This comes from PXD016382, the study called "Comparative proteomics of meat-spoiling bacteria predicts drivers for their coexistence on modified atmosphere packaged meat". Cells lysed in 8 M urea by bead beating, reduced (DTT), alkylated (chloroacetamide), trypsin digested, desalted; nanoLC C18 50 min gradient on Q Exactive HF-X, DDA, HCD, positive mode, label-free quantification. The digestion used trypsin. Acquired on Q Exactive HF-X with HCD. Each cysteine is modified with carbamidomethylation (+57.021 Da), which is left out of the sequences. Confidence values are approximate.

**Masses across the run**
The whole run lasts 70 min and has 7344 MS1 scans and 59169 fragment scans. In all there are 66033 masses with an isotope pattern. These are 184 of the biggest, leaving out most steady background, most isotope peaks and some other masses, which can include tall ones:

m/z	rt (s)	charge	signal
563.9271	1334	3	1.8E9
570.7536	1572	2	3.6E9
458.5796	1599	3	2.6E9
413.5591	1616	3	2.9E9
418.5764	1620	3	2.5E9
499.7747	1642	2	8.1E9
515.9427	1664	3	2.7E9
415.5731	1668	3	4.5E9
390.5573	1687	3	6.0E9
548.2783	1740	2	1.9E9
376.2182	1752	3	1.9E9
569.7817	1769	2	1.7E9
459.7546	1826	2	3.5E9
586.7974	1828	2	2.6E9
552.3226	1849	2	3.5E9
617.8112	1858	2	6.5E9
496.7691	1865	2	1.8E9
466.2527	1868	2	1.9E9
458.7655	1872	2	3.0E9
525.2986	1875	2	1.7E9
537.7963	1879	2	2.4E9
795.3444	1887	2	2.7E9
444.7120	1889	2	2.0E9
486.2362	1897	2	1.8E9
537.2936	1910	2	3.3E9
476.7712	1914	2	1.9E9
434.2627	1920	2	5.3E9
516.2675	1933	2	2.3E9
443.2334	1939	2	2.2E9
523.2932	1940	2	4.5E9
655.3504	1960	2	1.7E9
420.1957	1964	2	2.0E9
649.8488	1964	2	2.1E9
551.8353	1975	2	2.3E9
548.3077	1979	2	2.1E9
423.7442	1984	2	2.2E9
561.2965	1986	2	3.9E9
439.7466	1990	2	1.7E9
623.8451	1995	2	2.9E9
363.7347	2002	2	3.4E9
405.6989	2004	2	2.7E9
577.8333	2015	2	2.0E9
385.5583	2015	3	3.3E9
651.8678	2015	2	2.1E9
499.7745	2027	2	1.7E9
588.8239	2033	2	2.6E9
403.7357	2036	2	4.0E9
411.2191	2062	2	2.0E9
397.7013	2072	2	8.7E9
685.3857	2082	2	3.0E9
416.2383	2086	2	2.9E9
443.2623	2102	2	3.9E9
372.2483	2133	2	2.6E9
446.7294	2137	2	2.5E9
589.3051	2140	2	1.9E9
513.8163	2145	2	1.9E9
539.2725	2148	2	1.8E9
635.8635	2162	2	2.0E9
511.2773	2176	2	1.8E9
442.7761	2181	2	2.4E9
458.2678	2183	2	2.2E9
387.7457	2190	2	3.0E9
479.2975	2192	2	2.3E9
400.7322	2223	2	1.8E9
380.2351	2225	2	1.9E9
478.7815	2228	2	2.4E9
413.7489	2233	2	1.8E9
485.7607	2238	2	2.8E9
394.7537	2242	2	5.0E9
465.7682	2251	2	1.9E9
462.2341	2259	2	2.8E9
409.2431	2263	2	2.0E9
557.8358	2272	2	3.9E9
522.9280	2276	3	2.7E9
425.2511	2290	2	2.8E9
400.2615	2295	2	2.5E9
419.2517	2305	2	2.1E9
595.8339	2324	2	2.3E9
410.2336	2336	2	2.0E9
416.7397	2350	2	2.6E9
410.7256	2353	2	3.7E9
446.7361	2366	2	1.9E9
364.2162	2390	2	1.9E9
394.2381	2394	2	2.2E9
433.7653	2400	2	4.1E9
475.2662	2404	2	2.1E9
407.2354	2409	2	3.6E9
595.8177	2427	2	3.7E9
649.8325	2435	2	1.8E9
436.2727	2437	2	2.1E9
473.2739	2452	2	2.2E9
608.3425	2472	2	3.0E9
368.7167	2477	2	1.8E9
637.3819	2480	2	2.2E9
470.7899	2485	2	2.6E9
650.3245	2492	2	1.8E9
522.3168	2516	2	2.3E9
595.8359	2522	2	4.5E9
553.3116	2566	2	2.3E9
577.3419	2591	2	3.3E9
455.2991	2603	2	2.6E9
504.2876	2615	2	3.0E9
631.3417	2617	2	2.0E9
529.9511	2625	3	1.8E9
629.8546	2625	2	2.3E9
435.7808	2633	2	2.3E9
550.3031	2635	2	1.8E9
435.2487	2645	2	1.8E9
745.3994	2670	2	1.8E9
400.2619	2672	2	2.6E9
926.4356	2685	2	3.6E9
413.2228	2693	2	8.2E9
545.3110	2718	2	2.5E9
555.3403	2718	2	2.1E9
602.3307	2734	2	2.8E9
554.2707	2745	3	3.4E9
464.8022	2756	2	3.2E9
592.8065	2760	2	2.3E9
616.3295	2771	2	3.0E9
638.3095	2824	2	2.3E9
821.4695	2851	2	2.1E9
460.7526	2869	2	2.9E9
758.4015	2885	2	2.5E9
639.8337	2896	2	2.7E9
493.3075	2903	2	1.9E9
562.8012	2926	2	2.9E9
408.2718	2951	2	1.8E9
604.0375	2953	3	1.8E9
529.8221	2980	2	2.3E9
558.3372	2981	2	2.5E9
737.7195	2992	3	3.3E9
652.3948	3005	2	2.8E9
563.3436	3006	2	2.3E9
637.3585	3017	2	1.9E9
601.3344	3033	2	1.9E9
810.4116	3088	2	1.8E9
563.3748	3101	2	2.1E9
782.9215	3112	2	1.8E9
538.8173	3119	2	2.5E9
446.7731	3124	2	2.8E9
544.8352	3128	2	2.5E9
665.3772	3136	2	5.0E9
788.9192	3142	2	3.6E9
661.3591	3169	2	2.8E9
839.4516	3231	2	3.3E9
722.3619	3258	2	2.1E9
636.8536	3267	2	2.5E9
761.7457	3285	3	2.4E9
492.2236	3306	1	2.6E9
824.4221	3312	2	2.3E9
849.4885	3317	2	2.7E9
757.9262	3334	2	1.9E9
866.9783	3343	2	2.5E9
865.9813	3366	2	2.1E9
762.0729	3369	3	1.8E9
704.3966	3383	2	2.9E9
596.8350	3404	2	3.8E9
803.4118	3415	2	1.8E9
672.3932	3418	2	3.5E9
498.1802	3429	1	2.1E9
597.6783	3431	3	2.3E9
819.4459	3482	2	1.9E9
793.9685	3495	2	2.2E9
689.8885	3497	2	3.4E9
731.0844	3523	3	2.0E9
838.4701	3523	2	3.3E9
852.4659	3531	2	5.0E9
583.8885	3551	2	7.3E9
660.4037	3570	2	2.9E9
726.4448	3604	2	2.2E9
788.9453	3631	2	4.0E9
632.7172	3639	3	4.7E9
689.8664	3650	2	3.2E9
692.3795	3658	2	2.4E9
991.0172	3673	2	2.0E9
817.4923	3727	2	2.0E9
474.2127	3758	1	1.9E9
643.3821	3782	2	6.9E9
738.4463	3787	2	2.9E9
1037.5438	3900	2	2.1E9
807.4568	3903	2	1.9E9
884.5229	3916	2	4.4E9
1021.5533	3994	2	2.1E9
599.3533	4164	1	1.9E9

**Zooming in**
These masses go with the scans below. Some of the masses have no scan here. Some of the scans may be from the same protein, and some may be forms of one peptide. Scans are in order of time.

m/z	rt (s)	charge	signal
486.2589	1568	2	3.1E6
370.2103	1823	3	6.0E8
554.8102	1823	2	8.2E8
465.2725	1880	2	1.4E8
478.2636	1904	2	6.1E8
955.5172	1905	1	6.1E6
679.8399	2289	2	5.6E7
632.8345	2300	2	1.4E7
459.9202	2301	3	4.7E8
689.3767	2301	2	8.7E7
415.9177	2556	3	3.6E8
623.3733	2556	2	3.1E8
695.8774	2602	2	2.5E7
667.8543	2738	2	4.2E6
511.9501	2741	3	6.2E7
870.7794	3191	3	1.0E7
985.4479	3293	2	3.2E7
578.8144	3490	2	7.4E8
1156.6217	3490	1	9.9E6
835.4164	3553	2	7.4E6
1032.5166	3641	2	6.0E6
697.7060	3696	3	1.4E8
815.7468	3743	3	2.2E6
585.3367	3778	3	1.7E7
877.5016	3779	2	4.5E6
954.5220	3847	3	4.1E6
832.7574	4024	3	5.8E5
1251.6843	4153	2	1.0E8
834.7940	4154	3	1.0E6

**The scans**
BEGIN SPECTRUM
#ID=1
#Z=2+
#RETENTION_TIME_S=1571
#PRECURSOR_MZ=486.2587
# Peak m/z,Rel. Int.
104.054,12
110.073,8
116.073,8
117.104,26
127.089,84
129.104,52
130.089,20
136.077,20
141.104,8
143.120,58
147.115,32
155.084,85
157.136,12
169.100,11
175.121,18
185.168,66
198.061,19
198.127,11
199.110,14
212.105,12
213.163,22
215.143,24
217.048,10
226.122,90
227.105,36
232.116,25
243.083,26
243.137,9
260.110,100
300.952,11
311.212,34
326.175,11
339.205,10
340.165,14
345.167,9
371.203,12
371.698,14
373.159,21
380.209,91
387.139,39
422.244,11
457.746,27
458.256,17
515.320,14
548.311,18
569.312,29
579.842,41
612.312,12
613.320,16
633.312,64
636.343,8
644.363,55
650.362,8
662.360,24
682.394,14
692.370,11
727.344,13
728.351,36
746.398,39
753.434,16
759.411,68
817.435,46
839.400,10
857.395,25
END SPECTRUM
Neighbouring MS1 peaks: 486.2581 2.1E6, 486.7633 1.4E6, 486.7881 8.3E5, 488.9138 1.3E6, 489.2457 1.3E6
Labelled peaks: y1 +K (147.12), y6 (633.31), y7 +I (746.40), y8 +A (817.44), y9++ +P (457.75), b2 +GP (155.08), b3 +A (226.12), b4 +I (339.21), y1-H2O (129.10), y1-NH3 (130.09), y6-CH4SO (569.31), y7-CH4SO (682.39), y8-CH4SO (753.43), b5-CH4SO (422.24), a2 (127.09), a3 (198.13), a4 (311.21), internal-PGG (212.11), internal-PGGQ (340.17), Imm-M (104.05)
Rank 1: GPAIM[+15.9949]PGGQK
Reliability: near certain
From: 6-phosphogluconate dehydrogenase, decarboxylating (gndA, A0A1D2LDY5)

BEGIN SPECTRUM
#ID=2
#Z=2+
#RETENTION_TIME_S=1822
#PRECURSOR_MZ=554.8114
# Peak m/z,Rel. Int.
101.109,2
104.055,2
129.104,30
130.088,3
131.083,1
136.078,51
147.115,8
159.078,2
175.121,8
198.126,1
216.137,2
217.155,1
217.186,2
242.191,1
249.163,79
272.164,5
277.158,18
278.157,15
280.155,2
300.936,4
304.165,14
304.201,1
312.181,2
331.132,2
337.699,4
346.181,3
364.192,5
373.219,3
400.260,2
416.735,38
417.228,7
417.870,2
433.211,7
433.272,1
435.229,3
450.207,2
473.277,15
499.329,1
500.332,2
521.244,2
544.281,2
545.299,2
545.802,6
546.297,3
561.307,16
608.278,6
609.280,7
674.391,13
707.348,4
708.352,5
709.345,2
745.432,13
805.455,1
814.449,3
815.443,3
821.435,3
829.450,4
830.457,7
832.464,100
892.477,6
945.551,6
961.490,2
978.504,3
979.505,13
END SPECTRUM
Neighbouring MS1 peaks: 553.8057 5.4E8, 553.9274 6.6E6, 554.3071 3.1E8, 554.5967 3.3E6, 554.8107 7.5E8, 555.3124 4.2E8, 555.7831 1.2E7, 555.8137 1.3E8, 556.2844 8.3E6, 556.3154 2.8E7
Labelled peaks: y1 +R (175.12), y2 +E (304.17), y3 +E (433.21), y4 +K (561.31), y5 +L (674.39), y5++ (337.70), y6 +A (745.43), y6++ (373.22), y7 +S (832.46), y7++ (416.74), y8 +I (945.55), y8++ (473.28), b2 +YI (277.16), b3 +S (364.19), b4 +A (435.23), b7 +LKE (805.46), y4-NH3 (544.28), y7-H2O (814.45), y7-NH3 (815.44), b3-H2O (346.18), a2 (249.16), p-H2O++ (545.80), p-NH3++ (546.30), internal-SA-CO (131.08), internal-SA (159.08), internal-LK (242.19), internal-ISA (272.16), Imm-K (101.11), Imm-Y (136.08)
Rank 1: YISALKEER
Reliability: near certain
From: 6-phosphogluconate dehydrogenase, decarboxylating (gndA, A0A1D2LDY5)
Probable co-eluting peptide: KSALVSAGDMK, charge 2, m/z 553.80; its peaks: y1 (147.12), b2 (216.14), y2 (278.16), b4 (400.26), y4 (450.21), b5 (499.33), y5 (521.24), y6 (608.28), y7 (707.35), b9 (829.45), y10 (978.50)

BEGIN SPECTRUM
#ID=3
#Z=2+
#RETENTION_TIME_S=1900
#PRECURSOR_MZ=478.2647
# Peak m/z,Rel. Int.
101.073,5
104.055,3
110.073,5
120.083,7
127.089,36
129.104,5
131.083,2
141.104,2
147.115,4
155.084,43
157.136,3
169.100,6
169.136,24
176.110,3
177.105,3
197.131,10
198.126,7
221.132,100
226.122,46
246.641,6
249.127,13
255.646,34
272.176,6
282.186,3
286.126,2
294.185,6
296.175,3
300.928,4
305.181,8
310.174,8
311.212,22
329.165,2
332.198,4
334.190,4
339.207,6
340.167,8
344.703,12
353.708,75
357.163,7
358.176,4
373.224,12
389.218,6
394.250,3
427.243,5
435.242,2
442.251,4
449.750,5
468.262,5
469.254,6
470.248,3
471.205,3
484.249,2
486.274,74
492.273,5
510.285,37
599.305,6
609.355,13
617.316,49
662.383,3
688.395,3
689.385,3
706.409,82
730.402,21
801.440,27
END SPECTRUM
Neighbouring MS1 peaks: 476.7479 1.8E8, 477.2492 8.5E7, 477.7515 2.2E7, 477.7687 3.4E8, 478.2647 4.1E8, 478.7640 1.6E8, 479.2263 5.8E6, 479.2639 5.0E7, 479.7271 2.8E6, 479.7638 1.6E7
Against scan 1, the neutral mass is about 15.99 Da lighter. The peaks in common include scan 1's b2, b3, b4 and y1. Moved by the same mass, divided by the ion's charge: that scan's y6 to 617.32, y7 to 730.40, y8 to 801.44, y9++ to 449.75.
Labelled peaks: y1 +K (147.12), y3 +GQ (332.20), y4 +G (389.22), y5 +P (486.27), y6 +M (617.32), y7 +I (730.40), y8 +A (801.44), y9++ +P (449.75), b2 +GP (155.08), b3 +A (226.12), b4 +I (339.21), b5 +M (470.25), y1-H2O (129.10), a2 (127.09), a3 (198.13), a4 (311.21), a5 (442.25), p-H2O++ (469.25), internal-PAI (282.19), internal-MPG (286.13), internal-PGGQ (340.17), Imm-Q (101.07), Imm-M (104.06)
Rank 1: GPAIMPGGQK
Reliability: near certain
From: 6-phosphogluconate dehydrogenase, decarboxylating (gndA, A0A1D2LDY5)
Probable co-eluting peptide: TFPVHTPR, charge 2, m/z 477.77; its peaks: b2 (249.13), y2 (272.18), y3 (373.22), y4 (510.29), y5 (609.36), y6 (706.41)

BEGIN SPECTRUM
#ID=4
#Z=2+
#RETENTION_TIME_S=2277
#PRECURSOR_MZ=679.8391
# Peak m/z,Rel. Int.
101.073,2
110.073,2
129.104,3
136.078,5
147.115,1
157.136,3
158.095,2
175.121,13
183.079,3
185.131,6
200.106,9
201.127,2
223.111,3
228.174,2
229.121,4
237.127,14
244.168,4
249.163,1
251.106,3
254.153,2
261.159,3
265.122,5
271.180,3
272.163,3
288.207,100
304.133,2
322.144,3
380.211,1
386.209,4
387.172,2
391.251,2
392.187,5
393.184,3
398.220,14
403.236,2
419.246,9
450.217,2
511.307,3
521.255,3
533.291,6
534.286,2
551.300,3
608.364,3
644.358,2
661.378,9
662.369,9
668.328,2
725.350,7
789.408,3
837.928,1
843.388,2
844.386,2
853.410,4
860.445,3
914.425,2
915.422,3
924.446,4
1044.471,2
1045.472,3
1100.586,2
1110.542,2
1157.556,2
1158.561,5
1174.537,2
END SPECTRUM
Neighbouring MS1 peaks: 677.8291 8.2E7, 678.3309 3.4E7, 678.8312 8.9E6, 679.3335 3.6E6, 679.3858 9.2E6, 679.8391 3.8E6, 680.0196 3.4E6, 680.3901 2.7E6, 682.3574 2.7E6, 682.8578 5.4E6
Labelled peaks: y1 +R (175.12), y3 +QM[+15.9949] (450.22), y4 +A (521.26), y5 +F (668.33), y6 +G (725.35), y7 +Q (853.41), y8 +A (924.45), y10 +SY (1174.54), b2 +IA (185.13), b3 +S (272.16), y1-NH3 (158.10), y7-CH4SO (789.41), y8-CH4SO (860.45), y10-CH4SO (1110.54), b3-H2O (254.15), a2 (157.14), a3 (244.17), Imm-Q (101.07), Imm-Y (136.08)
Rank 1: IASYAQGFAQM[+15.9949]R
Reliability: near certain
From: 6-phosphogluconate dehydrogenase, decarboxylating (gndA, A0A1D2LDY5)

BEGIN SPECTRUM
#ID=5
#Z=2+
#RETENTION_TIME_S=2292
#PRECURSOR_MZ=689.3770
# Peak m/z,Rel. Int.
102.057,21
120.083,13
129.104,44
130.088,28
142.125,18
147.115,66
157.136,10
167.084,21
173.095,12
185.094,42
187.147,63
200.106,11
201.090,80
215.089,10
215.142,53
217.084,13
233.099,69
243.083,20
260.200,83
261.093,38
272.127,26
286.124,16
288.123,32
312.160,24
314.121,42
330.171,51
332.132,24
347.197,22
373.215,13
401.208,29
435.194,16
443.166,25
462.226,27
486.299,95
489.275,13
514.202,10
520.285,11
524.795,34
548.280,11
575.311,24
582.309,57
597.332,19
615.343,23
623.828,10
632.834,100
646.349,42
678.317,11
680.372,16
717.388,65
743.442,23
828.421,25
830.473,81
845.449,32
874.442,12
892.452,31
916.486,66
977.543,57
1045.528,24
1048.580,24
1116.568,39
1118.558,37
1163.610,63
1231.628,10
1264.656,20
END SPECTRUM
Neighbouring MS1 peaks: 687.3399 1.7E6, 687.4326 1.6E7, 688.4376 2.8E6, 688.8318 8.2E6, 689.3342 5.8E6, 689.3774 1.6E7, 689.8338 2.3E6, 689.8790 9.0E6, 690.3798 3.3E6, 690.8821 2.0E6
Labelled peaks: y1 +K (147.12), y2 +L (260.20), y4 +PE (486.30), y5 +E (615.34), y6 +K (743.44), y7 +S (830.47), y8 +F (977.54), y8++ (489.28), y9 +A (1048.58), y9++ (524.80), y10 +D (1163.61), y10++ (582.31), y11 +T (1264.66), y11++ (632.83), b2 +IT (215.14), b3 +D (330.17), b4 +A (401.21), b5 +F (548.28), b8 +SKE (892.45), b10 +PE (1118.56), b11 +L (1231.63), y1-H2O (129.10), y1-NH3 (130.09), y5-H2O (597.33), y11-H2O++ (623.83), b3-H2O (312.16), b8-H2O (874.44), a2 (187.15), a4 (373.22), a5 (520.29), p-H2O++ (680.37), internal-TD (217.08), internal-TDA (288.12), internal-TDAF (435.19), Imm-E (102.06), Imm-F (120.08)
Rank 1: ITDAFSKEPELK
Reliability: near certain
From: 6-phosphogluconate dehydrogenase, decarboxylating (gndA, A0A1D2LDY5)
Probable co-eluting peptide: EMAEAQAALDAEK, charge 2, m/z 688.83; its peaks: b2 (261.09), b3 (332.13), y3 (347.20), y4 (462.23), y5 (575.31), y6 (646.35), y7 (717.39), y8 (845.45), y9 (916.49), y10 (1045.53), y11 (1116.57)

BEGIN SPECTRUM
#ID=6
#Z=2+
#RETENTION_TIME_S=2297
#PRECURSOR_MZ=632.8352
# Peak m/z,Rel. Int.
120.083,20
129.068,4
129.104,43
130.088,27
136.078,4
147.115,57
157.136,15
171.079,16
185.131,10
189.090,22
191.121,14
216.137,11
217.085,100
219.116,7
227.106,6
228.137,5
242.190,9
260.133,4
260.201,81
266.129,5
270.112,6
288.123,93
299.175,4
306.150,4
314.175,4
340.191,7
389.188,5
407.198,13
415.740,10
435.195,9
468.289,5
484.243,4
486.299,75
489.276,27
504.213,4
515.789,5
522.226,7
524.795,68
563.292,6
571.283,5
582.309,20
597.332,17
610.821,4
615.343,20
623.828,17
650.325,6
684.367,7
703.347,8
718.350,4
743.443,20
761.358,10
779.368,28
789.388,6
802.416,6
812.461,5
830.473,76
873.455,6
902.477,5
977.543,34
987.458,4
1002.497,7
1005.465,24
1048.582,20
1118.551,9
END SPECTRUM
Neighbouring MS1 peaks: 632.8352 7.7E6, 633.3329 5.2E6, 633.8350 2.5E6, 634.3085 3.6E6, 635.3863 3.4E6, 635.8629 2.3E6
Against scan 5, the neutral mass is about 113.08 Da lighter. The two peak together, so the shorter may have broken off the longer in the ion source. Recurring here: that scan's y5, y6, y7, y8, y8++, y9, y9++ and y10++. Moved by the same mass: that scan's b3 to 217.09 (b2 here), b4 to 288.12 (b3 here), b5 to 435.20 (b4 here), b8 to 779.37 (b7 here), b10 to 1005.47 (b9 here).
Labelled peaks: y1 +K (147.12), y2 +L (260.20), y4 +PE (486.30), y5 +E (615.34), y6 +K (743.44), y7 +S (830.47), y7++ (415.74), y8 +F (977.54), y8++ (489.28), y9 +A (1048.58), y9++ (524.80), y10++ +D (582.31), b2 +TD (217.09), b3 +A (288.12), b4 +F (435.20), b5 +S (522.23), b6 +K (650.33), b7 +E (779.37), b9 +PE (1005.47), b10 +L (1118.55), y1-H2O (129.10), y1-NH3 (130.09), y2-H2O (242.19), y4-H2O (468.29), y5-H2O (597.33), y7-H2O (812.46), y9-H2O++ (515.79), b3-H2O (270.11), b5-H2O (504.21), b7-H2O (761.36), b9-H2O (987.46), a2 (189.09), a4 (407.20), p-H2O++ (623.83), internal-AF-CO (191.12), internal-SK (216.14), internal-AF (219.12), internal-EP (227.11), internal-AFS (306.15), internal-PEL (340.19), Imm-F (120.08)
Rank 1: TDAFSKEPELK
Reliability: near certain
From: 6-phosphogluconate dehydrogenase, decarboxylating (gndA, A0A1D2LDY5)

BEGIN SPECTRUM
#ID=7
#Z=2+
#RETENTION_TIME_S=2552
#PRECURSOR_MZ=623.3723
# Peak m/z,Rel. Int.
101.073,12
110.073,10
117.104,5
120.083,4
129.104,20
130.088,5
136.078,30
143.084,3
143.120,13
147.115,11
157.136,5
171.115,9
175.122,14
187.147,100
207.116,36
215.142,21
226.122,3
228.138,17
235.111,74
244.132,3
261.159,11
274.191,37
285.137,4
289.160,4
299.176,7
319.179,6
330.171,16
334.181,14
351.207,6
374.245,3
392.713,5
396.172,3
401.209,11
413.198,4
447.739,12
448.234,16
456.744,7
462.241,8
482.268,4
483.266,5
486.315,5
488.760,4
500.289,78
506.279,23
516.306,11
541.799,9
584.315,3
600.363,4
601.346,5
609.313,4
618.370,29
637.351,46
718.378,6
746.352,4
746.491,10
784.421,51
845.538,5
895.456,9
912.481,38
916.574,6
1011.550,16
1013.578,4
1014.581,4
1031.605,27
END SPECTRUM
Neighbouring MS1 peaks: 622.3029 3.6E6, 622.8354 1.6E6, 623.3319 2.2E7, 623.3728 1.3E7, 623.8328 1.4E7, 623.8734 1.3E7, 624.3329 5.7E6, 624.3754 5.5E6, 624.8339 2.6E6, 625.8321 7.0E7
Labelled peaks: y1 +K (147.12), y2 +N (261.16), y3 +L (374.25), y5 +PF (618.37), y7 +VK (845.54), y8 +A (916.57), y9 +D (1031.61), y9++ (516.31), b2 +TI (215.14), b3 +D (330.17), b4 +A (401.21), y1-H2O (129.10), y1-NH3 (130.09), y2-NH3 (244.13), y5-NH3 (601.35), y9-NH3 (1014.58), b5-H2O (482.27), a2 (187.15), internal-KPFL (486.32), Imm-F (120.08)
Rank 1: TIDAVKPFLNK
Reliability: near certain
From: 6-phosphogluconate dehydrogenase, decarboxylating (gndA, A0A1D2LDY5)

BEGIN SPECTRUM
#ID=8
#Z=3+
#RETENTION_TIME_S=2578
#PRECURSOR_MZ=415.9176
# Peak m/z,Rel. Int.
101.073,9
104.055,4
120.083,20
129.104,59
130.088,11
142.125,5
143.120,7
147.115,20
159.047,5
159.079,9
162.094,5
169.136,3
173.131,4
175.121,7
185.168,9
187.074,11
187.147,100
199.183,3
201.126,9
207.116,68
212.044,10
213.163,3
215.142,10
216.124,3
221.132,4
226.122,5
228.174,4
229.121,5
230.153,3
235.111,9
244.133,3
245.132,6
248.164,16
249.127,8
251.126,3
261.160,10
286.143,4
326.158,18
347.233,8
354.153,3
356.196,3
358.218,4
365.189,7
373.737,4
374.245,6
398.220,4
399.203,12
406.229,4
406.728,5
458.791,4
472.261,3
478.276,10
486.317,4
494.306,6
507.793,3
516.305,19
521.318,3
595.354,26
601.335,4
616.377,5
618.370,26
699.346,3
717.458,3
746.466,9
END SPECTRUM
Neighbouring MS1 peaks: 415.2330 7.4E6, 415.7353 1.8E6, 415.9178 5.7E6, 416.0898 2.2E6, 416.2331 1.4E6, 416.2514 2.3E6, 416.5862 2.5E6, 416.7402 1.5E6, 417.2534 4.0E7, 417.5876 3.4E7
The same neutral mass as scan 7, in a different charge state and at about the same time. The peaks in common include that scan's b2, y1, y2, y3, y5 and y9++.
Labelled peaks: y1 +K (147.12), y2 +N (261.16), y3 +L (374.25), y4 +F (521.32), y5 +P (618.37), y6 +K (746.47), y6++ (373.74), y8++ +AV (458.79), y9++ +D (516.31), b2 +TI (215.14), y1-H2O (129.10), y1-NH3 (130.09), y2-NH3 (244.13), y9-NH3++ (507.79), a2 (187.15), internal-DAV (286.14), internal-PFL (358.22), internal-PFLN (472.26), internal-KPFL (486.32), Imm-F (120.08)
Rank 1: TIDAVKPFLNK
Reliability: near certain
From: 6-phosphogluconate dehydrogenase, decarboxylating (gndA, A0A1D2LDY5)

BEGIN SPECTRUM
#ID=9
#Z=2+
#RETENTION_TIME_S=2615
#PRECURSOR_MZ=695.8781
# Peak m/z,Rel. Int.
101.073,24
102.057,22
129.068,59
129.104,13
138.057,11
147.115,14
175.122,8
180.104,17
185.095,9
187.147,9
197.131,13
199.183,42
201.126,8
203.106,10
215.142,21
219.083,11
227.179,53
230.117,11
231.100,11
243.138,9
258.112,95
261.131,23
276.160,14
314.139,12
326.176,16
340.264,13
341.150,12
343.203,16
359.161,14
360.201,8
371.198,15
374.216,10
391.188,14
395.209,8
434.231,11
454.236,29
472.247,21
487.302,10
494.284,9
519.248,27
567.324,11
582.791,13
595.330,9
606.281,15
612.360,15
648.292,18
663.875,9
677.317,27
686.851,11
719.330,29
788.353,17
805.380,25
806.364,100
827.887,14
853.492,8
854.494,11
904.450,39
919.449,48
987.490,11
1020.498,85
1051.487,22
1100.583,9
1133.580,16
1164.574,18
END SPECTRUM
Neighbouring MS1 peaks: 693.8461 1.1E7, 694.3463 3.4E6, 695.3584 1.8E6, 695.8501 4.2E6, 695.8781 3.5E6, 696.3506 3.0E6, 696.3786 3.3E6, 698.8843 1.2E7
Labelled peaks: y1 +K (147.12), y4 +ATD (434.23), y6 +GD (606.28), y7 +A (677.32), y8 +Q (805.38), y9 +V (904.45), y10 +M[+15.9949] (1051.49), y11 +L (1164.57), y11++ (582.79), b2 +IL (227.18), b3 +L (340.26), b4 +M[+15.9949] (487.30), y1-H2O (129.10), y8-NH3 (788.35), y10-CH4SO (987.49), a2 (199.18), p-CH4SO++ (663.88), internal-LM[+15.9949]V (360.20), internal-LLM[+15.9949] (374.22), Imm-Q (101.07)
Rank 1: ILLM[+15.9949]VQAGDATDK
Reliability: near certain
From: 6-phosphogluconate dehydrogenase, decarboxylating (gndA, A0A1D2LDY5)
Probable co-eluting peptide: GAEITISAEGADEK, charge 2, m/z 695.85; its peaks: b2 (129.07), b3 (258.11), y2 (276.16), b4 (371.20), y3 (391.19), b5 (472.25), y5 (519.25), y6 (648.29), y7 (719.33), y8 (806.36), y9 (919.45), y10 (1020.50), y11 (1133.58)

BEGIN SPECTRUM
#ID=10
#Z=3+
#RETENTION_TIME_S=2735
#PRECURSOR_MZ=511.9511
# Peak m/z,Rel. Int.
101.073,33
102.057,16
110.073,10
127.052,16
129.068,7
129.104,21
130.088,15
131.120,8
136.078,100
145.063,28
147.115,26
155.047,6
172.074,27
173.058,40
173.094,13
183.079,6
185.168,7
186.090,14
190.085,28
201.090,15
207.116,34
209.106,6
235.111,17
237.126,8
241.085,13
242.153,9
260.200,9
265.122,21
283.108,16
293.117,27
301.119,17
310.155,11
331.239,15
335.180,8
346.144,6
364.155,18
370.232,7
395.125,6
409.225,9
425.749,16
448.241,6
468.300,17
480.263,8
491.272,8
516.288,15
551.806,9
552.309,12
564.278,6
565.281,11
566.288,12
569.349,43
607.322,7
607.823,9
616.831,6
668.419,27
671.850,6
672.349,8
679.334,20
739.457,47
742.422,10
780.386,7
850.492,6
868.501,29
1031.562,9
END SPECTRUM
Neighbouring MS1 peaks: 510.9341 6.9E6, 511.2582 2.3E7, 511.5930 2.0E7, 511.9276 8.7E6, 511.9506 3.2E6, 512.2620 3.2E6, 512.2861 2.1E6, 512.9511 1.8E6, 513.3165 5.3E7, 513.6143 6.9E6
Labelled peaks: y1 +K (147.12), y3 +MG (335.18), y5 +GV (491.27), y7 +GM (679.33), b4++ (237.13), b7 +IGV (742.42), y1-H2O (129.10), y1-NH3 (130.09), Imm-Q (101.07), Imm-E (102.06)
Rank 1: SKQEIGVIGMGVMGK
Reliability: very likely
From: 6-phosphogluconate dehydrogenase, decarboxylating (gndA, A0A1D2LDY5)
Probable co-eluting peptide: DGQEAYEAVTHALK, charge 3, m/z 511.26; its peaks: b2 (173.06), y2 (260.20), b3 (301.12), y3 (331.24), y4 (468.30), y5 (569.35), y6 (668.42), y7 (739.46), y8 (868.50), y9 (1031.56)

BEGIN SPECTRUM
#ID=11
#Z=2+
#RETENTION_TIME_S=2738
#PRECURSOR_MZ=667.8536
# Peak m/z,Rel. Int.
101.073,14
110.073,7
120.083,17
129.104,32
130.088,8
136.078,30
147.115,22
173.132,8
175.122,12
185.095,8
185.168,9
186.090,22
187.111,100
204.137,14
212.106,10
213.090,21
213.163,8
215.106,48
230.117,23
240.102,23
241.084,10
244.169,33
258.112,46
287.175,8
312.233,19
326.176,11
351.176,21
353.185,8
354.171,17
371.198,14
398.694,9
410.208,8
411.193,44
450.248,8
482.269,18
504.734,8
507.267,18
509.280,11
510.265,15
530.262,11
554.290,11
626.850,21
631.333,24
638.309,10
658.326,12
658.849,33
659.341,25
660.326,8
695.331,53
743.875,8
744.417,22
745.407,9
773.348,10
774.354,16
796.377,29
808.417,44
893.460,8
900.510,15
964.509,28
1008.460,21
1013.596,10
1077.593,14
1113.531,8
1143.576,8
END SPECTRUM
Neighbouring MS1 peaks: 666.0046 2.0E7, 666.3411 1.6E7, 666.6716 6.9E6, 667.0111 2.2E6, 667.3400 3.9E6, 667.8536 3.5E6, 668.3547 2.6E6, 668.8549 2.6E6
Labelled peaks: y1 +K (147.12), y2 +G (204.14), y3 +M[+15.9949] (351.18), y4 +V (450.25), y5 +G (507.27), y6 +M (638.31), y7 +G (695.33), y8 +I (808.42), y10 +GV (964.51), y11 +I (1077.59), b2 +QE (258.11), b3 +I (371.20), y1-H2O (129.10), y1-NH3 (130.09), y2-NH3 (187.11), y3-CH4SO (287.18), y7-CH4SO (631.33), y8-CH4SO (744.42), y10-CH4SO (900.51), y11-CH4SO (1013.60), b2-H2O (240.10), b2-NH3 (241.08), b3-H2O (353.19), b3-NH3 (354.17), b4-H2O (410.21), b4-NH3 (411.19), b5-H2O (509.28), b5-NH3 (510.27), a1 (101.07), a2 (230.12), p-H2O++ (658.85), p-NH3++ (659.34), internal-VI-CO (185.17), internal-VI (213.16)
Rank 1: QEIGVIGMGVM[+15.9949]GK
Reliability: near certain
From: 6-phosphogluconate dehydrogenase, decarboxylating (gndA, A0A1D2LDY5)

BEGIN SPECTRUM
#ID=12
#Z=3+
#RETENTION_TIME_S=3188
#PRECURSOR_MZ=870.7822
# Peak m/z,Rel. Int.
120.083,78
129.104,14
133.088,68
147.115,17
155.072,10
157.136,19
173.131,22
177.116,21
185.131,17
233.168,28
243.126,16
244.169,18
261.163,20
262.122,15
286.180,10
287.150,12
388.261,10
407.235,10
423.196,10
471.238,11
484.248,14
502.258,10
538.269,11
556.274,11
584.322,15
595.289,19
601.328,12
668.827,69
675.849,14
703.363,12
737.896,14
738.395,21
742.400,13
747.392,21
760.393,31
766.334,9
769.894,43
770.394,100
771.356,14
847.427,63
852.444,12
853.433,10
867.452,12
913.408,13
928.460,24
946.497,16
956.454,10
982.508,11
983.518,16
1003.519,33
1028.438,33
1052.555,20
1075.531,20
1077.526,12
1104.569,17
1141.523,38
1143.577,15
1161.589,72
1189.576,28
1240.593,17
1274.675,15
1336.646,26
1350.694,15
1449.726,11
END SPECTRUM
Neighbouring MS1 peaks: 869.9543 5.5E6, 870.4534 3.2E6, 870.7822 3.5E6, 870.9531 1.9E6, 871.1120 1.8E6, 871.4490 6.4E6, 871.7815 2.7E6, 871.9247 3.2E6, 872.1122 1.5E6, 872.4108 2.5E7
Labelled peaks: y1 +K (147.12), y4 +GAL (388.26), y8 (760.39), y9 +S (847.43), y10 +V (946.50), y11 +G (1003.52), y11++ (502.26), y12 +T (1104.57), y13 +G (1161.59), y14 +I (1274.68), b4 (471.24), b5 +L (584.32), b7 +SA (742.40), b9 +EG (928.46), b10 +F (1075.53), b10++ (538.27), b11 +N (1189.58), b11++ (595.29), b12 +F (1336.65), b12++ (668.83), b13 +I (1449.73), y1-H2O (129.10), y13-H2O (1143.58), b8-H2O (853.43), internal-FI-CO (233.17), internal-FI (261.16), internal-FN (262.12), Imm-F (120.08)
Rank 1: RNAELSAEGFNFIGTGVSGGEEGALK
Reliability: very likely
From: 6-phosphogluconate dehydrogenase, decarboxylating (gndA, A0A1D2LDY5)
Probable co-eluting peptide: AITSEVLDFDEVM[+15.9949]EK, charge 2, m/z 871.42; its peaks: b2 (185.13), b3 (286.18), y3 (423.20), b6 (601.33), y6 (766.33), y7 (913.41), y8 (1028.44), y9 (1141.52), y10 (1240.59)

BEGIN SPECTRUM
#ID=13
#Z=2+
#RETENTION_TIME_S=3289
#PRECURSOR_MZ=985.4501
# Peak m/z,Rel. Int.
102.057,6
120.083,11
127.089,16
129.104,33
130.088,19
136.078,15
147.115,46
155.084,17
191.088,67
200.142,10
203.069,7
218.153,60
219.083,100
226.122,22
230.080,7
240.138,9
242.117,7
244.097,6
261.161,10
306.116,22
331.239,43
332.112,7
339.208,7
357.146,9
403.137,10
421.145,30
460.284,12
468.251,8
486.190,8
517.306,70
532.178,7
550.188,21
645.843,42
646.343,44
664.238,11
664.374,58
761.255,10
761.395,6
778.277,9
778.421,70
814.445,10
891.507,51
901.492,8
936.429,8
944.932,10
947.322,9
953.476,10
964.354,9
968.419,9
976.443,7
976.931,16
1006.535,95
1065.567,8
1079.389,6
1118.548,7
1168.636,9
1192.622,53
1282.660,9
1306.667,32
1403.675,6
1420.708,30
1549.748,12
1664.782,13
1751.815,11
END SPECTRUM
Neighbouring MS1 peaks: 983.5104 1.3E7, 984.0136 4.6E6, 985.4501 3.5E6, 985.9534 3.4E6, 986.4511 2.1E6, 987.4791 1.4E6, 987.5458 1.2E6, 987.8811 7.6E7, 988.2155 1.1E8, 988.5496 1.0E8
Labelled peaks: y1 +K (147.12), y2 +A (218.15), y3 +I (331.24), y4 +E (460.28), y5 +G (517.31), y6 +F (664.37), y7 +N (778.42), y8 +L (891.51), y9 +D (1006.54), y10 +W (1192.62), y11 +N (1306.67), y12 +N (1420.71), y13 +E (1549.75), y14 +D (1664.78), y15 +S (1751.82), b2 +M[+15.9949]A (219.08), b3 +S (306.12), b4 +D (421.15), b5 +E (550.19), b6 +N (664.24), b7 +N (778.28), b8 +W (964.35), b9 +D (1079.39), y1-H2O (129.10), y1-NH3 (130.09), y2-H2O (200.14), y7-NH3 (761.40), y12-NH3 (1403.68), b2-CH4SO (155.08), b3-CH4SO (242.12), b4-CH4SO (357.15), b4-H2O (403.14), b5-CH4SO (486.19), b5-H2O (532.18), b7-NH3 (761.26), a2 (191.09), p-H2O++ (976.44), p-NH3++ (976.93), internal-SD (203.07), internal-EN (244.10), internal-SDE (332.11), Imm-E (102.06), Imm-F (120.08)
Rank 1: M[+15.9949]ASDENNWDLNFGEIAK
Reliability: near certain
From: 6-phosphogluconate dehydrogenase, decarboxylating (gndA, A0A1D2LDY5)

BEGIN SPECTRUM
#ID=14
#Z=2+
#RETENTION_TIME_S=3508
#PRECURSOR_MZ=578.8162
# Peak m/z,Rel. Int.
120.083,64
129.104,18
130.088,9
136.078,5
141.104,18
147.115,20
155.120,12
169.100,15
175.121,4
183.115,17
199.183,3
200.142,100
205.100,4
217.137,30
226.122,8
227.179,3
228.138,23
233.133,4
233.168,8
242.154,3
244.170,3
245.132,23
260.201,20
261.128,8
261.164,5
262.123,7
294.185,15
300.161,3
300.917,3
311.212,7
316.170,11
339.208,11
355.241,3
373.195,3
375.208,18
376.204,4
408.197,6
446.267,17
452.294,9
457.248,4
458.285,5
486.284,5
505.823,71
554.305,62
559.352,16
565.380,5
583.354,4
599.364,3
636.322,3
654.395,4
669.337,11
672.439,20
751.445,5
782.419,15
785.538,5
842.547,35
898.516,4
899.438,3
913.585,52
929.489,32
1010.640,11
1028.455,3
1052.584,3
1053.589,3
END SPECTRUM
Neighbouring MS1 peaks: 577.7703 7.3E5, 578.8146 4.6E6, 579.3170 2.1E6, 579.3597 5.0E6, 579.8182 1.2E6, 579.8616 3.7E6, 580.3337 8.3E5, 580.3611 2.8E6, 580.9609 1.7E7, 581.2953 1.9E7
Labelled peaks: y1 +K (147.12), y2 +F (294.19), y3 +Y (457.25), y4 +P (554.31), y5 +D (669.34), y6 +L (782.42), y7 +F (929.49), b2 +NL (228.14), b3 +F (375.21), y1-H2O (129.10), y1-NH3 (130.09), a2 (200.14), internal-PY-CO (233.13), internal-LF-CO (233.17), internal-PY (261.13), internal-LF (261.16), internal-PYF (408.20), Imm-F (120.08), Imm-Y (136.08)
Rank 1: NLFLDPYFK
Reliability: near certain
From: 6-phosphogluconate dehydrogenase, decarboxylating (gndA, A0A1D2LDY5)

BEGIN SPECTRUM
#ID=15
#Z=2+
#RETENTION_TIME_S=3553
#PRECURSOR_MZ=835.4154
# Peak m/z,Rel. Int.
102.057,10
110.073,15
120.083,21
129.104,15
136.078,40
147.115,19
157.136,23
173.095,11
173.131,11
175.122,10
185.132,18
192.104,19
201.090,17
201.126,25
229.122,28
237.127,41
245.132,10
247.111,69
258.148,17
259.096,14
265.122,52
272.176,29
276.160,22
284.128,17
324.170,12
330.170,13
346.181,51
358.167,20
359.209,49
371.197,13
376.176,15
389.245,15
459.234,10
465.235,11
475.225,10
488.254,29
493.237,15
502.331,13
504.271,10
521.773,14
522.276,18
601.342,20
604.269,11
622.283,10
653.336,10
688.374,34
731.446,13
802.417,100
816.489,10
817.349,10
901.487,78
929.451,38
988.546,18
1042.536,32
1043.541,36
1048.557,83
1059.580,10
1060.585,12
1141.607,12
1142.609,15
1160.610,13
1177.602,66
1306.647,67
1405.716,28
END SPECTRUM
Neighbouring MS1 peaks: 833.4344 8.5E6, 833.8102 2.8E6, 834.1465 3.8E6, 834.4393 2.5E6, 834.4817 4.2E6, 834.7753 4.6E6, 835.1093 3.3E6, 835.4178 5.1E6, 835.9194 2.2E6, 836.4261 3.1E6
Labelled peaks: y1 +R (175.12), y2 +P (272.18), y3 +S (359.21), y4 +E (488.25), y5 +L (601.34), y6 +S (688.37), y7 +N (802.42), y8 +V (901.49), y9 +F (1048.56), y10 +E (1177.60), y11 +E (1306.65), y12 +V (1405.72), b2 +YT (265.12), b4 +VE (493.24), b5 +E (622.28), b2-H2O (247.11), b3-H2O (346.18), b4-H2O (475.23), b5-H2O (604.27), a2 (237.13), internal-TV-CO (173.13), internal-TV (201.13), internal-VE (229.12), internal-EE (259.10), internal-TVE (330.17), internal-VEE (358.17), Imm-E (102.06), Imm-F (120.08), Imm-Y (136.08)
Rank 1: YTVEEFVNSLESPR
Reliability: near certain
From: 6-phosphogluconate dehydrogenase, decarboxylating (gndA, A0A1D2LDY5)

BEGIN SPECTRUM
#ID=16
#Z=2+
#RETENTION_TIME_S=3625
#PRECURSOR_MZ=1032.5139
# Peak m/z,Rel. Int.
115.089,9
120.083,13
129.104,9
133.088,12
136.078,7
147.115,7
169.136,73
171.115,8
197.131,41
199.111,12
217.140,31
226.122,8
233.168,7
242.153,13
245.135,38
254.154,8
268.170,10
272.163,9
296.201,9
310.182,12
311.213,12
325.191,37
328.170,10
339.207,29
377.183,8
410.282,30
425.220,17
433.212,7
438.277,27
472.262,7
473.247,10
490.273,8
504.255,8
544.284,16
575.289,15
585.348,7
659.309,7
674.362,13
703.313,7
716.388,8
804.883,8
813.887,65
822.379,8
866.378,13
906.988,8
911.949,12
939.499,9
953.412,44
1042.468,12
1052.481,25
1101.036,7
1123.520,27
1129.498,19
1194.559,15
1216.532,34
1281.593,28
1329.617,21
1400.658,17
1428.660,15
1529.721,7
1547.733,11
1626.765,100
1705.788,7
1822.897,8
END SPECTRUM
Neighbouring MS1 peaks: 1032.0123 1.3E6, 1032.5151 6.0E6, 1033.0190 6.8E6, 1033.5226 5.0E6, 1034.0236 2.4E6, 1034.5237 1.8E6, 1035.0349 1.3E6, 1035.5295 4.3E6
Labelled peaks: y3 +SYR (425.22), y5 +YD (703.31), y6 +Y (866.38), y7 +S (953.41), y8 +V (1052.48), y9 +A (1123.52), y10 +A (1194.56), y11 +S (1281.59), y12 +F (1428.66), y13 +T (1529.72), y14 +P (1626.77), y14++ (813.89), y16 +PV (1822.90), y16++ (911.95), b3 +AGI (242.15), b4 +P (339.21), b5 +V (438.28), y14-H2O++ (804.88), a4 (311.21), a5 (410.28), internal-PV-CO (169.14), internal-GI (171.12), internal-PV (197.13), internal-PT (199.11), internal-GIP (268.17), internal-PTFS (433.21), internal-PTFSA (504.26), internal-PTFSAA (575.29), Imm-F (120.08), Imm-Y (136.08)
Rank 1: AGIPVPTFSAAVSYYDSYR
Reliability: very likely
From: 6-phosphogluconate dehydrogenase, decarboxylating (gndA, A0A1D2LDY5)

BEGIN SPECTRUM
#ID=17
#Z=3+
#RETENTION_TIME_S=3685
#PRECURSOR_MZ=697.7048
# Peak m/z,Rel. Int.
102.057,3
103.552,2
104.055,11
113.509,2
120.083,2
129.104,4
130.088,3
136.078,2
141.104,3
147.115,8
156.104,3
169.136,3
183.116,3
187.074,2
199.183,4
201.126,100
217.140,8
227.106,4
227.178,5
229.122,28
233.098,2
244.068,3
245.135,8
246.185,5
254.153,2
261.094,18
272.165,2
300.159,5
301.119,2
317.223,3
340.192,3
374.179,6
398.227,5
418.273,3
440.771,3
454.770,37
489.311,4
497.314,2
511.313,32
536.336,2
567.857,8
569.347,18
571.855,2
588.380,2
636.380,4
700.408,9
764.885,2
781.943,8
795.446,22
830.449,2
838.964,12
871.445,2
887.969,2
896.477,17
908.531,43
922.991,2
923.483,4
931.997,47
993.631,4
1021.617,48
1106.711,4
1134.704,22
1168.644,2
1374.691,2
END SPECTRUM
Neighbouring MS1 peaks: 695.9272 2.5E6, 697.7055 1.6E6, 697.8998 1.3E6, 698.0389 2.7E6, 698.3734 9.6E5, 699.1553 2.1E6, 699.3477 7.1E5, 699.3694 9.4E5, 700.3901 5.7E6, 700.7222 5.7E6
Labelled peaks: y1 +K (147.12), y2 +V (246.19), y3 +A (317.22), y4 +T (418.27), y5 +A (489.31), y6 +V (588.38), y10++ (536.34), y11++ +A (571.86), y12++ +E (636.38), y13++ +Q (700.41), y14++ +Y (781.94), y15++ +N (838.96), y16++ +D (896.48), y17++ +A (932.00), b2 +DI (229.12), b3 +A (300.16), y1-H2O (129.10), y1-NH3 (130.09), y15-NH3++ (830.45), y16-NH3++ (887.97), y17-H2O++ (922.99), y17-NH3++ (923.48), a2 (201.13), a3 (272.17), internal-AD (187.07), internal-ADN (301.12), Imm-E (102.06), Imm-Y (136.08)
Rank 1: DIADNYQEALRDVVATAVK
Reliability: near certain
From: 6-phosphogluconate dehydrogenase, decarboxylating (gndA, A0A1D2LDY5)

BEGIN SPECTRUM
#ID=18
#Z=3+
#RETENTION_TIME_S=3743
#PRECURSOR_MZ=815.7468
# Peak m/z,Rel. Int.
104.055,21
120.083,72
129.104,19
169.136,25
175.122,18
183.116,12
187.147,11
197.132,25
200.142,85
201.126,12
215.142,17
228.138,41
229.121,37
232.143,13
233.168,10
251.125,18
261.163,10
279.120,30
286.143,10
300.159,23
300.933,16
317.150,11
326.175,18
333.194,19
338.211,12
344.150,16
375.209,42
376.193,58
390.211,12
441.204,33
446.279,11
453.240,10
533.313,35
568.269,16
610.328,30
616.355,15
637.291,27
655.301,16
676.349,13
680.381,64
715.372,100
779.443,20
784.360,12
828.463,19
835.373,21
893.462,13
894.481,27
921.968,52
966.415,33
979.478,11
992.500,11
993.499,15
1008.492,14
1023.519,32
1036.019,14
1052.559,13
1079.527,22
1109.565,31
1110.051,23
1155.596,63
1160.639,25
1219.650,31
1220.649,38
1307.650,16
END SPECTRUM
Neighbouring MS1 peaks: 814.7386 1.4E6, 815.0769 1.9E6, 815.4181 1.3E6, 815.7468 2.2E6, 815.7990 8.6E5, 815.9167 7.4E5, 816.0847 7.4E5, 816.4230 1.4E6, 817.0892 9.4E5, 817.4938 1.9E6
Labelled peaks: y1 +R (175.12), y5 (616.36), y6++ +Y (390.21), y7 +N (893.46), y8 +D (1008.49), y9 +A (1079.53), y11 +DI (1307.65), y15++ (921.97), y17++ +LD (1036.02), y18++ +F (1109.57), b2 +NL (228.14), b3 +F (375.21), b16++ (979.48), b8-H2O (992.50), a2 (200.14), internal-DIA (300.16), internal-LDP (326.18), internal-FLD (376.19), Imm-F (120.08)
Rank 1: NLFLDPYFKDIADNYQEALR
Reliability: very likely
From: 6-phosphogluconate dehydrogenase, decarboxylating (gndA, A0A1D2LDY5)

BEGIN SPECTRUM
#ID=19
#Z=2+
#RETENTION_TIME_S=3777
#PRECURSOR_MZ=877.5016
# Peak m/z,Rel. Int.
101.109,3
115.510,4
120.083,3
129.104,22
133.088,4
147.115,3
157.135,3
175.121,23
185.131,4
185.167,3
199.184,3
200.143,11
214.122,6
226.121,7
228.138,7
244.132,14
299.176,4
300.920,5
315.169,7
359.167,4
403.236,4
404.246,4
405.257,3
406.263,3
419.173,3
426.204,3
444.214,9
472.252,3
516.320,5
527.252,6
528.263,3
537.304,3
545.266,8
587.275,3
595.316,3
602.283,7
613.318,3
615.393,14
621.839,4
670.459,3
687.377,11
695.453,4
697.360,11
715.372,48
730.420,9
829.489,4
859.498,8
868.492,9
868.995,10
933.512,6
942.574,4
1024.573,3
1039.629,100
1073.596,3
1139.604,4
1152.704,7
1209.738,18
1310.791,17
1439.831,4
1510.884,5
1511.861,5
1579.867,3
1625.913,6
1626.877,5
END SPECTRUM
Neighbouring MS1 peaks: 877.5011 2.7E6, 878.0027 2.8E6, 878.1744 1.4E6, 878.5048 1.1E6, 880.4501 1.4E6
Labelled peaks: y1 +R (175.12), y3 +LD (403.24), y4 +I (516.32), y5 +V (615.39), y6 +D (730.42), y7 +V (829.49), y8 +L (942.57), y9 +P (1039.63), y10 +L (1152.70), y11 +G (1209.74), y12 +T (1310.79), y13 +E (1439.83), y14 +A (1510.88), y15 +D (1625.91), b2 +KD (244.13), b3 +A (315.17), b4 +E (444.21), b5 +T (545.27), b6 +G (602.28), b7 +L (715.37), b10 +PLV (1024.57), b11 +D (1139.60), b15 (1579.87), b2-H2O (226.12), b4-H2O (426.20), b5-H2O (527.25), b7-H2O (697.36), a1 (101.11), a7 (687.38), p-H2O++ (868.49), p-NH3++ (869.00)
Rank 1: KDAETGLPLVDVILDR
Reliability: near certain
From: 6-phosphogluconate dehydrogenase, decarboxylating (gndA, A0A1D2LDY5)

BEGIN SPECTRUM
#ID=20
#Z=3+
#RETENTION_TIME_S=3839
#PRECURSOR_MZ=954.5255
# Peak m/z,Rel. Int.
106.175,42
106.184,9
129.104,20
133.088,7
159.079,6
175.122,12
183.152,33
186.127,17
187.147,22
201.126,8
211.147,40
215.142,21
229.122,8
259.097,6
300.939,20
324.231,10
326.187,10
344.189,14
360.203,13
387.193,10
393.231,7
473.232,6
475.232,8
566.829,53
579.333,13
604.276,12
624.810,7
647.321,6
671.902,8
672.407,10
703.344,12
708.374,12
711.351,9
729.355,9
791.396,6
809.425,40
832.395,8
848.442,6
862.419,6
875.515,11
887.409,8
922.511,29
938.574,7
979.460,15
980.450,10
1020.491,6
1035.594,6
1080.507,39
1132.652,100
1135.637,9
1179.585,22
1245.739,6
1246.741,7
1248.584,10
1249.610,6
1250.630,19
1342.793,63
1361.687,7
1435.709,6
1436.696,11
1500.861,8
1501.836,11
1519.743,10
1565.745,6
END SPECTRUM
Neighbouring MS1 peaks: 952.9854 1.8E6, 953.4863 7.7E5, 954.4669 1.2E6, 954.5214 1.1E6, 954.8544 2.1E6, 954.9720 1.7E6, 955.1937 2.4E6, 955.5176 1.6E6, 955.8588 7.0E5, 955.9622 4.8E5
Labelled peaks: y1 +R (175.12), y3 +FA (393.23), y5 +SV (579.33), y6 +E (708.37), y7 +T (809.43), y8 +I (922.51), y9 +L (1035.59), y10 +P (1132.65), y10++ (566.83), y11 +L (1245.74), y12 +P (1342.79), y12++ (671.90), y14 +GT (1500.86), b2 +GT (159.08), b6 (647.32), b8 +SQ (862.42), b9++ +S (475.23), b10 +A (1020.49), b12++ +LD (624.81), b13 +L (1361.69), b15 +GT (1519.74), b4-H2O (326.19), internal-PL-CO (183.15), internal-GK (186.13), internal-IT-CO (187.15), internal-LD-CO (201.13), internal-PL (211.15), internal-IT (215.14), internal-LD (229.12), internal-LPL (324.23), internal-ITE (344.19), internal-SALD (387.19), y12++ iso1 (672.41), y11 iso1 (1246.74)
Rank 1: GTGKW[+15.9949]TSQSALDLGTPLPLITESVFAR
Reliability: likely
From: 6-phosphogluconate dehydrogenase, decarboxylating (gndA, A0A1D2LDY5), if the peptide is right

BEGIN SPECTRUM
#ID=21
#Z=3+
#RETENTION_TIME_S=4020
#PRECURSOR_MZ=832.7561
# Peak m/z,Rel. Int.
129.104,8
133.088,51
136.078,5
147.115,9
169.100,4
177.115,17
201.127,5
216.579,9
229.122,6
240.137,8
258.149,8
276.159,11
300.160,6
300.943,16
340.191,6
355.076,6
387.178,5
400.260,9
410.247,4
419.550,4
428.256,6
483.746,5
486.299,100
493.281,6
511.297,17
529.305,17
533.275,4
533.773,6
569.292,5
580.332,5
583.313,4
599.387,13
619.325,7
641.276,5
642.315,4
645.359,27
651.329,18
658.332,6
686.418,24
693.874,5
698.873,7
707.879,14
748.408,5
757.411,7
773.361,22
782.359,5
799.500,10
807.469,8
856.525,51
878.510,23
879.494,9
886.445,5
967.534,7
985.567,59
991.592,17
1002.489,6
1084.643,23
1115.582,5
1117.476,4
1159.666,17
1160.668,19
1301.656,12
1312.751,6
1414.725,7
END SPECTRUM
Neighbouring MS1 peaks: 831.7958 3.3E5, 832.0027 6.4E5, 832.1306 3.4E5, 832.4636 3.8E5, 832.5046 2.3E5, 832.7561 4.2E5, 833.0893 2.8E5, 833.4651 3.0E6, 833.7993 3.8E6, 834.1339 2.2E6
Labelled peaks: y1 +K (147.12), y7 (807.47), y8 +A (878.51), y9 +I (991.59), b7 (782.36), b10 +YGD (1117.48), y1-H2O (129.10), Imm-Y (136.08)
Rank 1: MVHN[+0.9840]GIEYGDM[+15.9949]QLIAEAYALLK
Reliability: likely
From: 6-phosphogluconate dehydrogenase, decarboxylating (gndA, A0A1D2LDY5), if the peptide is right

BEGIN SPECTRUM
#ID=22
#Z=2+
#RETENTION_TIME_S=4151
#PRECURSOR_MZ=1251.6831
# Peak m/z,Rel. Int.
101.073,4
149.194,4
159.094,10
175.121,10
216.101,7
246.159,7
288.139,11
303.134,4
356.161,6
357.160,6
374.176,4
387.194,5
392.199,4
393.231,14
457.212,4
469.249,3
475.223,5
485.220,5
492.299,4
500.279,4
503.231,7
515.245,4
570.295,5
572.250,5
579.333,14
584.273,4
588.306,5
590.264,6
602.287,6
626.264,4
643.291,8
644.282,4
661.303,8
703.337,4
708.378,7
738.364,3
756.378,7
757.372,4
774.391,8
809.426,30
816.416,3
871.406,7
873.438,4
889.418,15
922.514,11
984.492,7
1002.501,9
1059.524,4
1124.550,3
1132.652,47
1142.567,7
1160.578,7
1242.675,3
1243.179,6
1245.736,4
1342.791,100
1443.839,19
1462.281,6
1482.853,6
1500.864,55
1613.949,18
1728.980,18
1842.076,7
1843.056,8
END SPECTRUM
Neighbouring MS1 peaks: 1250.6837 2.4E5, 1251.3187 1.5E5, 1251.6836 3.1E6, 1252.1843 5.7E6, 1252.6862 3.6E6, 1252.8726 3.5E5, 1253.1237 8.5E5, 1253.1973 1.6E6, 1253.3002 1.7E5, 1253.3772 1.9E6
Labelled peaks: y1 +R (175.12), y2 +A (246.16), y3 +F (393.23), y4 +V (492.30), y5 +S (579.33), y6 +E (708.38), y7 +T (809.43), y8 +I (922.51), y10 +PL (1132.65), y11 +L (1245.74), y12 +P (1342.79), y13 +T (1443.84), y14 +G (1500.86), y15 +L (1613.95), y16 +D (1728.98), y17 +L (1842.08), b2 +WT (288.14), b4 +SQ (503.23), b5 +S (590.26), b6 +A (661.30), b7 +L (774.39), b8 +D (889.42), b9 +L (1002.50), b10 +G (1059.52), b11 +T (1160.58), y14-H2O (1482.85), b3-H2O (357.16), b4-H2O (485.22), b5-H2O (572.25), b6-H2O (643.29), b6-NH3 (644.28), b7-H2O (756.38), b8-H2O (871.41), b9-H2O (984.49), b11-H2O (1142.57), p-H2O++ (1242.68), p-NH3++ (1243.18), internal-SQ (216.10), internal-SQS (303.13), internal-SALD (387.19), Imm-Q (101.07), Imm-W (159.09)
Rank 1: WTSQSALDLGTPLPLITESVFAR
Reliability: near certain
From: 6-phosphogluconate dehydrogenase, decarboxylating (gndA, A0A1D2LDY5)

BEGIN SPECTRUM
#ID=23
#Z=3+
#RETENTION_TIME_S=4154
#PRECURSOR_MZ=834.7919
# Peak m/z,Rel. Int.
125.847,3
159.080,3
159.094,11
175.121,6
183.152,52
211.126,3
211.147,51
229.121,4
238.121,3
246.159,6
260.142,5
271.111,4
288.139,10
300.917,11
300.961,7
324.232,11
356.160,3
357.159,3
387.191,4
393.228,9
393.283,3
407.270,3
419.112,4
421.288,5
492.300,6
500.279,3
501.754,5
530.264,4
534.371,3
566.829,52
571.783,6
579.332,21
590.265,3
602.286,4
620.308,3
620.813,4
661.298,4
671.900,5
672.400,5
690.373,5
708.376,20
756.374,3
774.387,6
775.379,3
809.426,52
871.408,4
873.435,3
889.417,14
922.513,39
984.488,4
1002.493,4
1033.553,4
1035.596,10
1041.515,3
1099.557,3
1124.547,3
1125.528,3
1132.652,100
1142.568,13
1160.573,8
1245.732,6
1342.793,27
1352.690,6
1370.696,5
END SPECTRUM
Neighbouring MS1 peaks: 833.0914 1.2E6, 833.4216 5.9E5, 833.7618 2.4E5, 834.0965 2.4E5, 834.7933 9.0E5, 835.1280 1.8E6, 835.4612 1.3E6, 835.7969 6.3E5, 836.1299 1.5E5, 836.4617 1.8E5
Same neutral mass as scan 22, at another charge and at about the same time. Recurring here: that scan's y4, y5, y6, y7, y8, y10, y11 and y12.
Labelled peaks: y1 +R (175.12), y2 +A (246.16), y3 +F (393.23), y4 +V (492.30), y5 +S (579.33), y6 +E (708.38), y7 +T (809.43), y8 +I (922.51), y9 +L (1035.60), y10 +P (1132.65), y10++ (566.83), y11 +L (1245.73), y12 +P (1342.79), y12++ (671.90), b2 +WT (288.14), b5 +SQS (590.27), b6 +A (661.30), b7 +L (774.39), b8 +D (889.42), b9 +L (1002.49), b11 +GT (1160.57), b3-H2O (357.16), b7-H2O (756.37), b8-H2O (871.41), b9-H2O (984.49), b10-H2O (1041.52), b11-H2O (1142.57), b13-H2O (1352.69), a2 (260.14), internal-SA (159.08), internal-PL-CO (183.15), internal-PL (211.15), internal-LD (229.12), internal-LPL (324.23), internal-SALD (387.19), internal-PLPL (421.29), internal-PLPLI (534.37), Imm-W (159.09), y12++ iso1 (672.40)
Rank 1: WTSQSALDLGTPLPLITESVFAR
Reliability: near certain
From: 6-phosphogluconate dehydrogenase, decarboxylating (gndA, A0A1D2LDY5)

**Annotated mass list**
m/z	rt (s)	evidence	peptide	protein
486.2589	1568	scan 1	GPAIM[+15.9949]PGGQK	gndA
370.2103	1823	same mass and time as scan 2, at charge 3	YISALKEER	gndA
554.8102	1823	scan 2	YISALKEER	gndA
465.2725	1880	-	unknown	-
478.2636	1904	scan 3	GPAIMPGGQK	gndA
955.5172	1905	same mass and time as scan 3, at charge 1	GPAIMPGGQK	gndA
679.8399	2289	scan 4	IASYAQGFAQM[+15.9949]R	gndA
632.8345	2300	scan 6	TDAFSKEPELK	gndA
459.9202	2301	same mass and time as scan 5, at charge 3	ITDAFSKEPELK	gndA
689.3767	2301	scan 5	ITDAFSKEPELK	gndA
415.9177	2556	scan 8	TIDAVKPFLNK	gndA
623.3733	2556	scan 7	TIDAVKPFLNK	gndA
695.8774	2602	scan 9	ILLM[+15.9949]VQAGDATDK	gndA
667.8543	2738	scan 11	QEIGVIGMGVM[+15.9949]GK	gndA
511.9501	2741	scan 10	SKQEIGVIGMGVMGK	gndA
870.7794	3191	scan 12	RNAELSAEGFNFIGTGVSGGEEGALK	gndA
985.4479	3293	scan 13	M[+15.9949]ASDENNWDLNFGEIAK	gndA
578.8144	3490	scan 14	NLFLDPYFK	gndA
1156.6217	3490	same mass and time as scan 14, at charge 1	NLFLDPYFK	gndA
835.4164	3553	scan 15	YTVEEFVNSLESPR	gndA
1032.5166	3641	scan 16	AGIPVPTFSAAVSYYDSYR	gndA
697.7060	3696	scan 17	DIADNYQEALRDVVATAVK	gndA
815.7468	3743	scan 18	NLFLDPYFKDIADNYQEALR	gndA
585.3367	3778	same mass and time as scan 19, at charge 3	KDAETGLPLVDVILDR	gndA
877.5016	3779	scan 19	KDAETGLPLVDVILDR	gndA
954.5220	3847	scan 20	GTGKW[+15.9949]TSQSALDLGTPLPLITESVFAR (uncertain)	gndA, if the peptide is right
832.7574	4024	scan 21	MVHN[+0.9840]GIEYGDM[+15.9949]QLIAEAYALLK (uncertain)	gndA, if the peptide is right
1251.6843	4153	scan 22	WTSQSALDLGTPLPLITESVFAR	gndA
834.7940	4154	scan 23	WTSQSALDLGTPLPLITESVFAR	gndA

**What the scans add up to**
- Scans 1, 2, 3, 4, 5, 6, 7, 8, 9, 10, 11, 12, 13, 14, 15, 16, 17, 18, 19, 22 and 23: 18 peptides of 6-phosphogluconate dehydrogenase, decarboxylating (gndA, A0A1D2LDY5). These scans cover residues 2-16, 55-68, 70-93, 111-146, 242-257, 266-297, 332-360 and 376-434 of its 471 residues. Scans 20 and 21 may belong here too.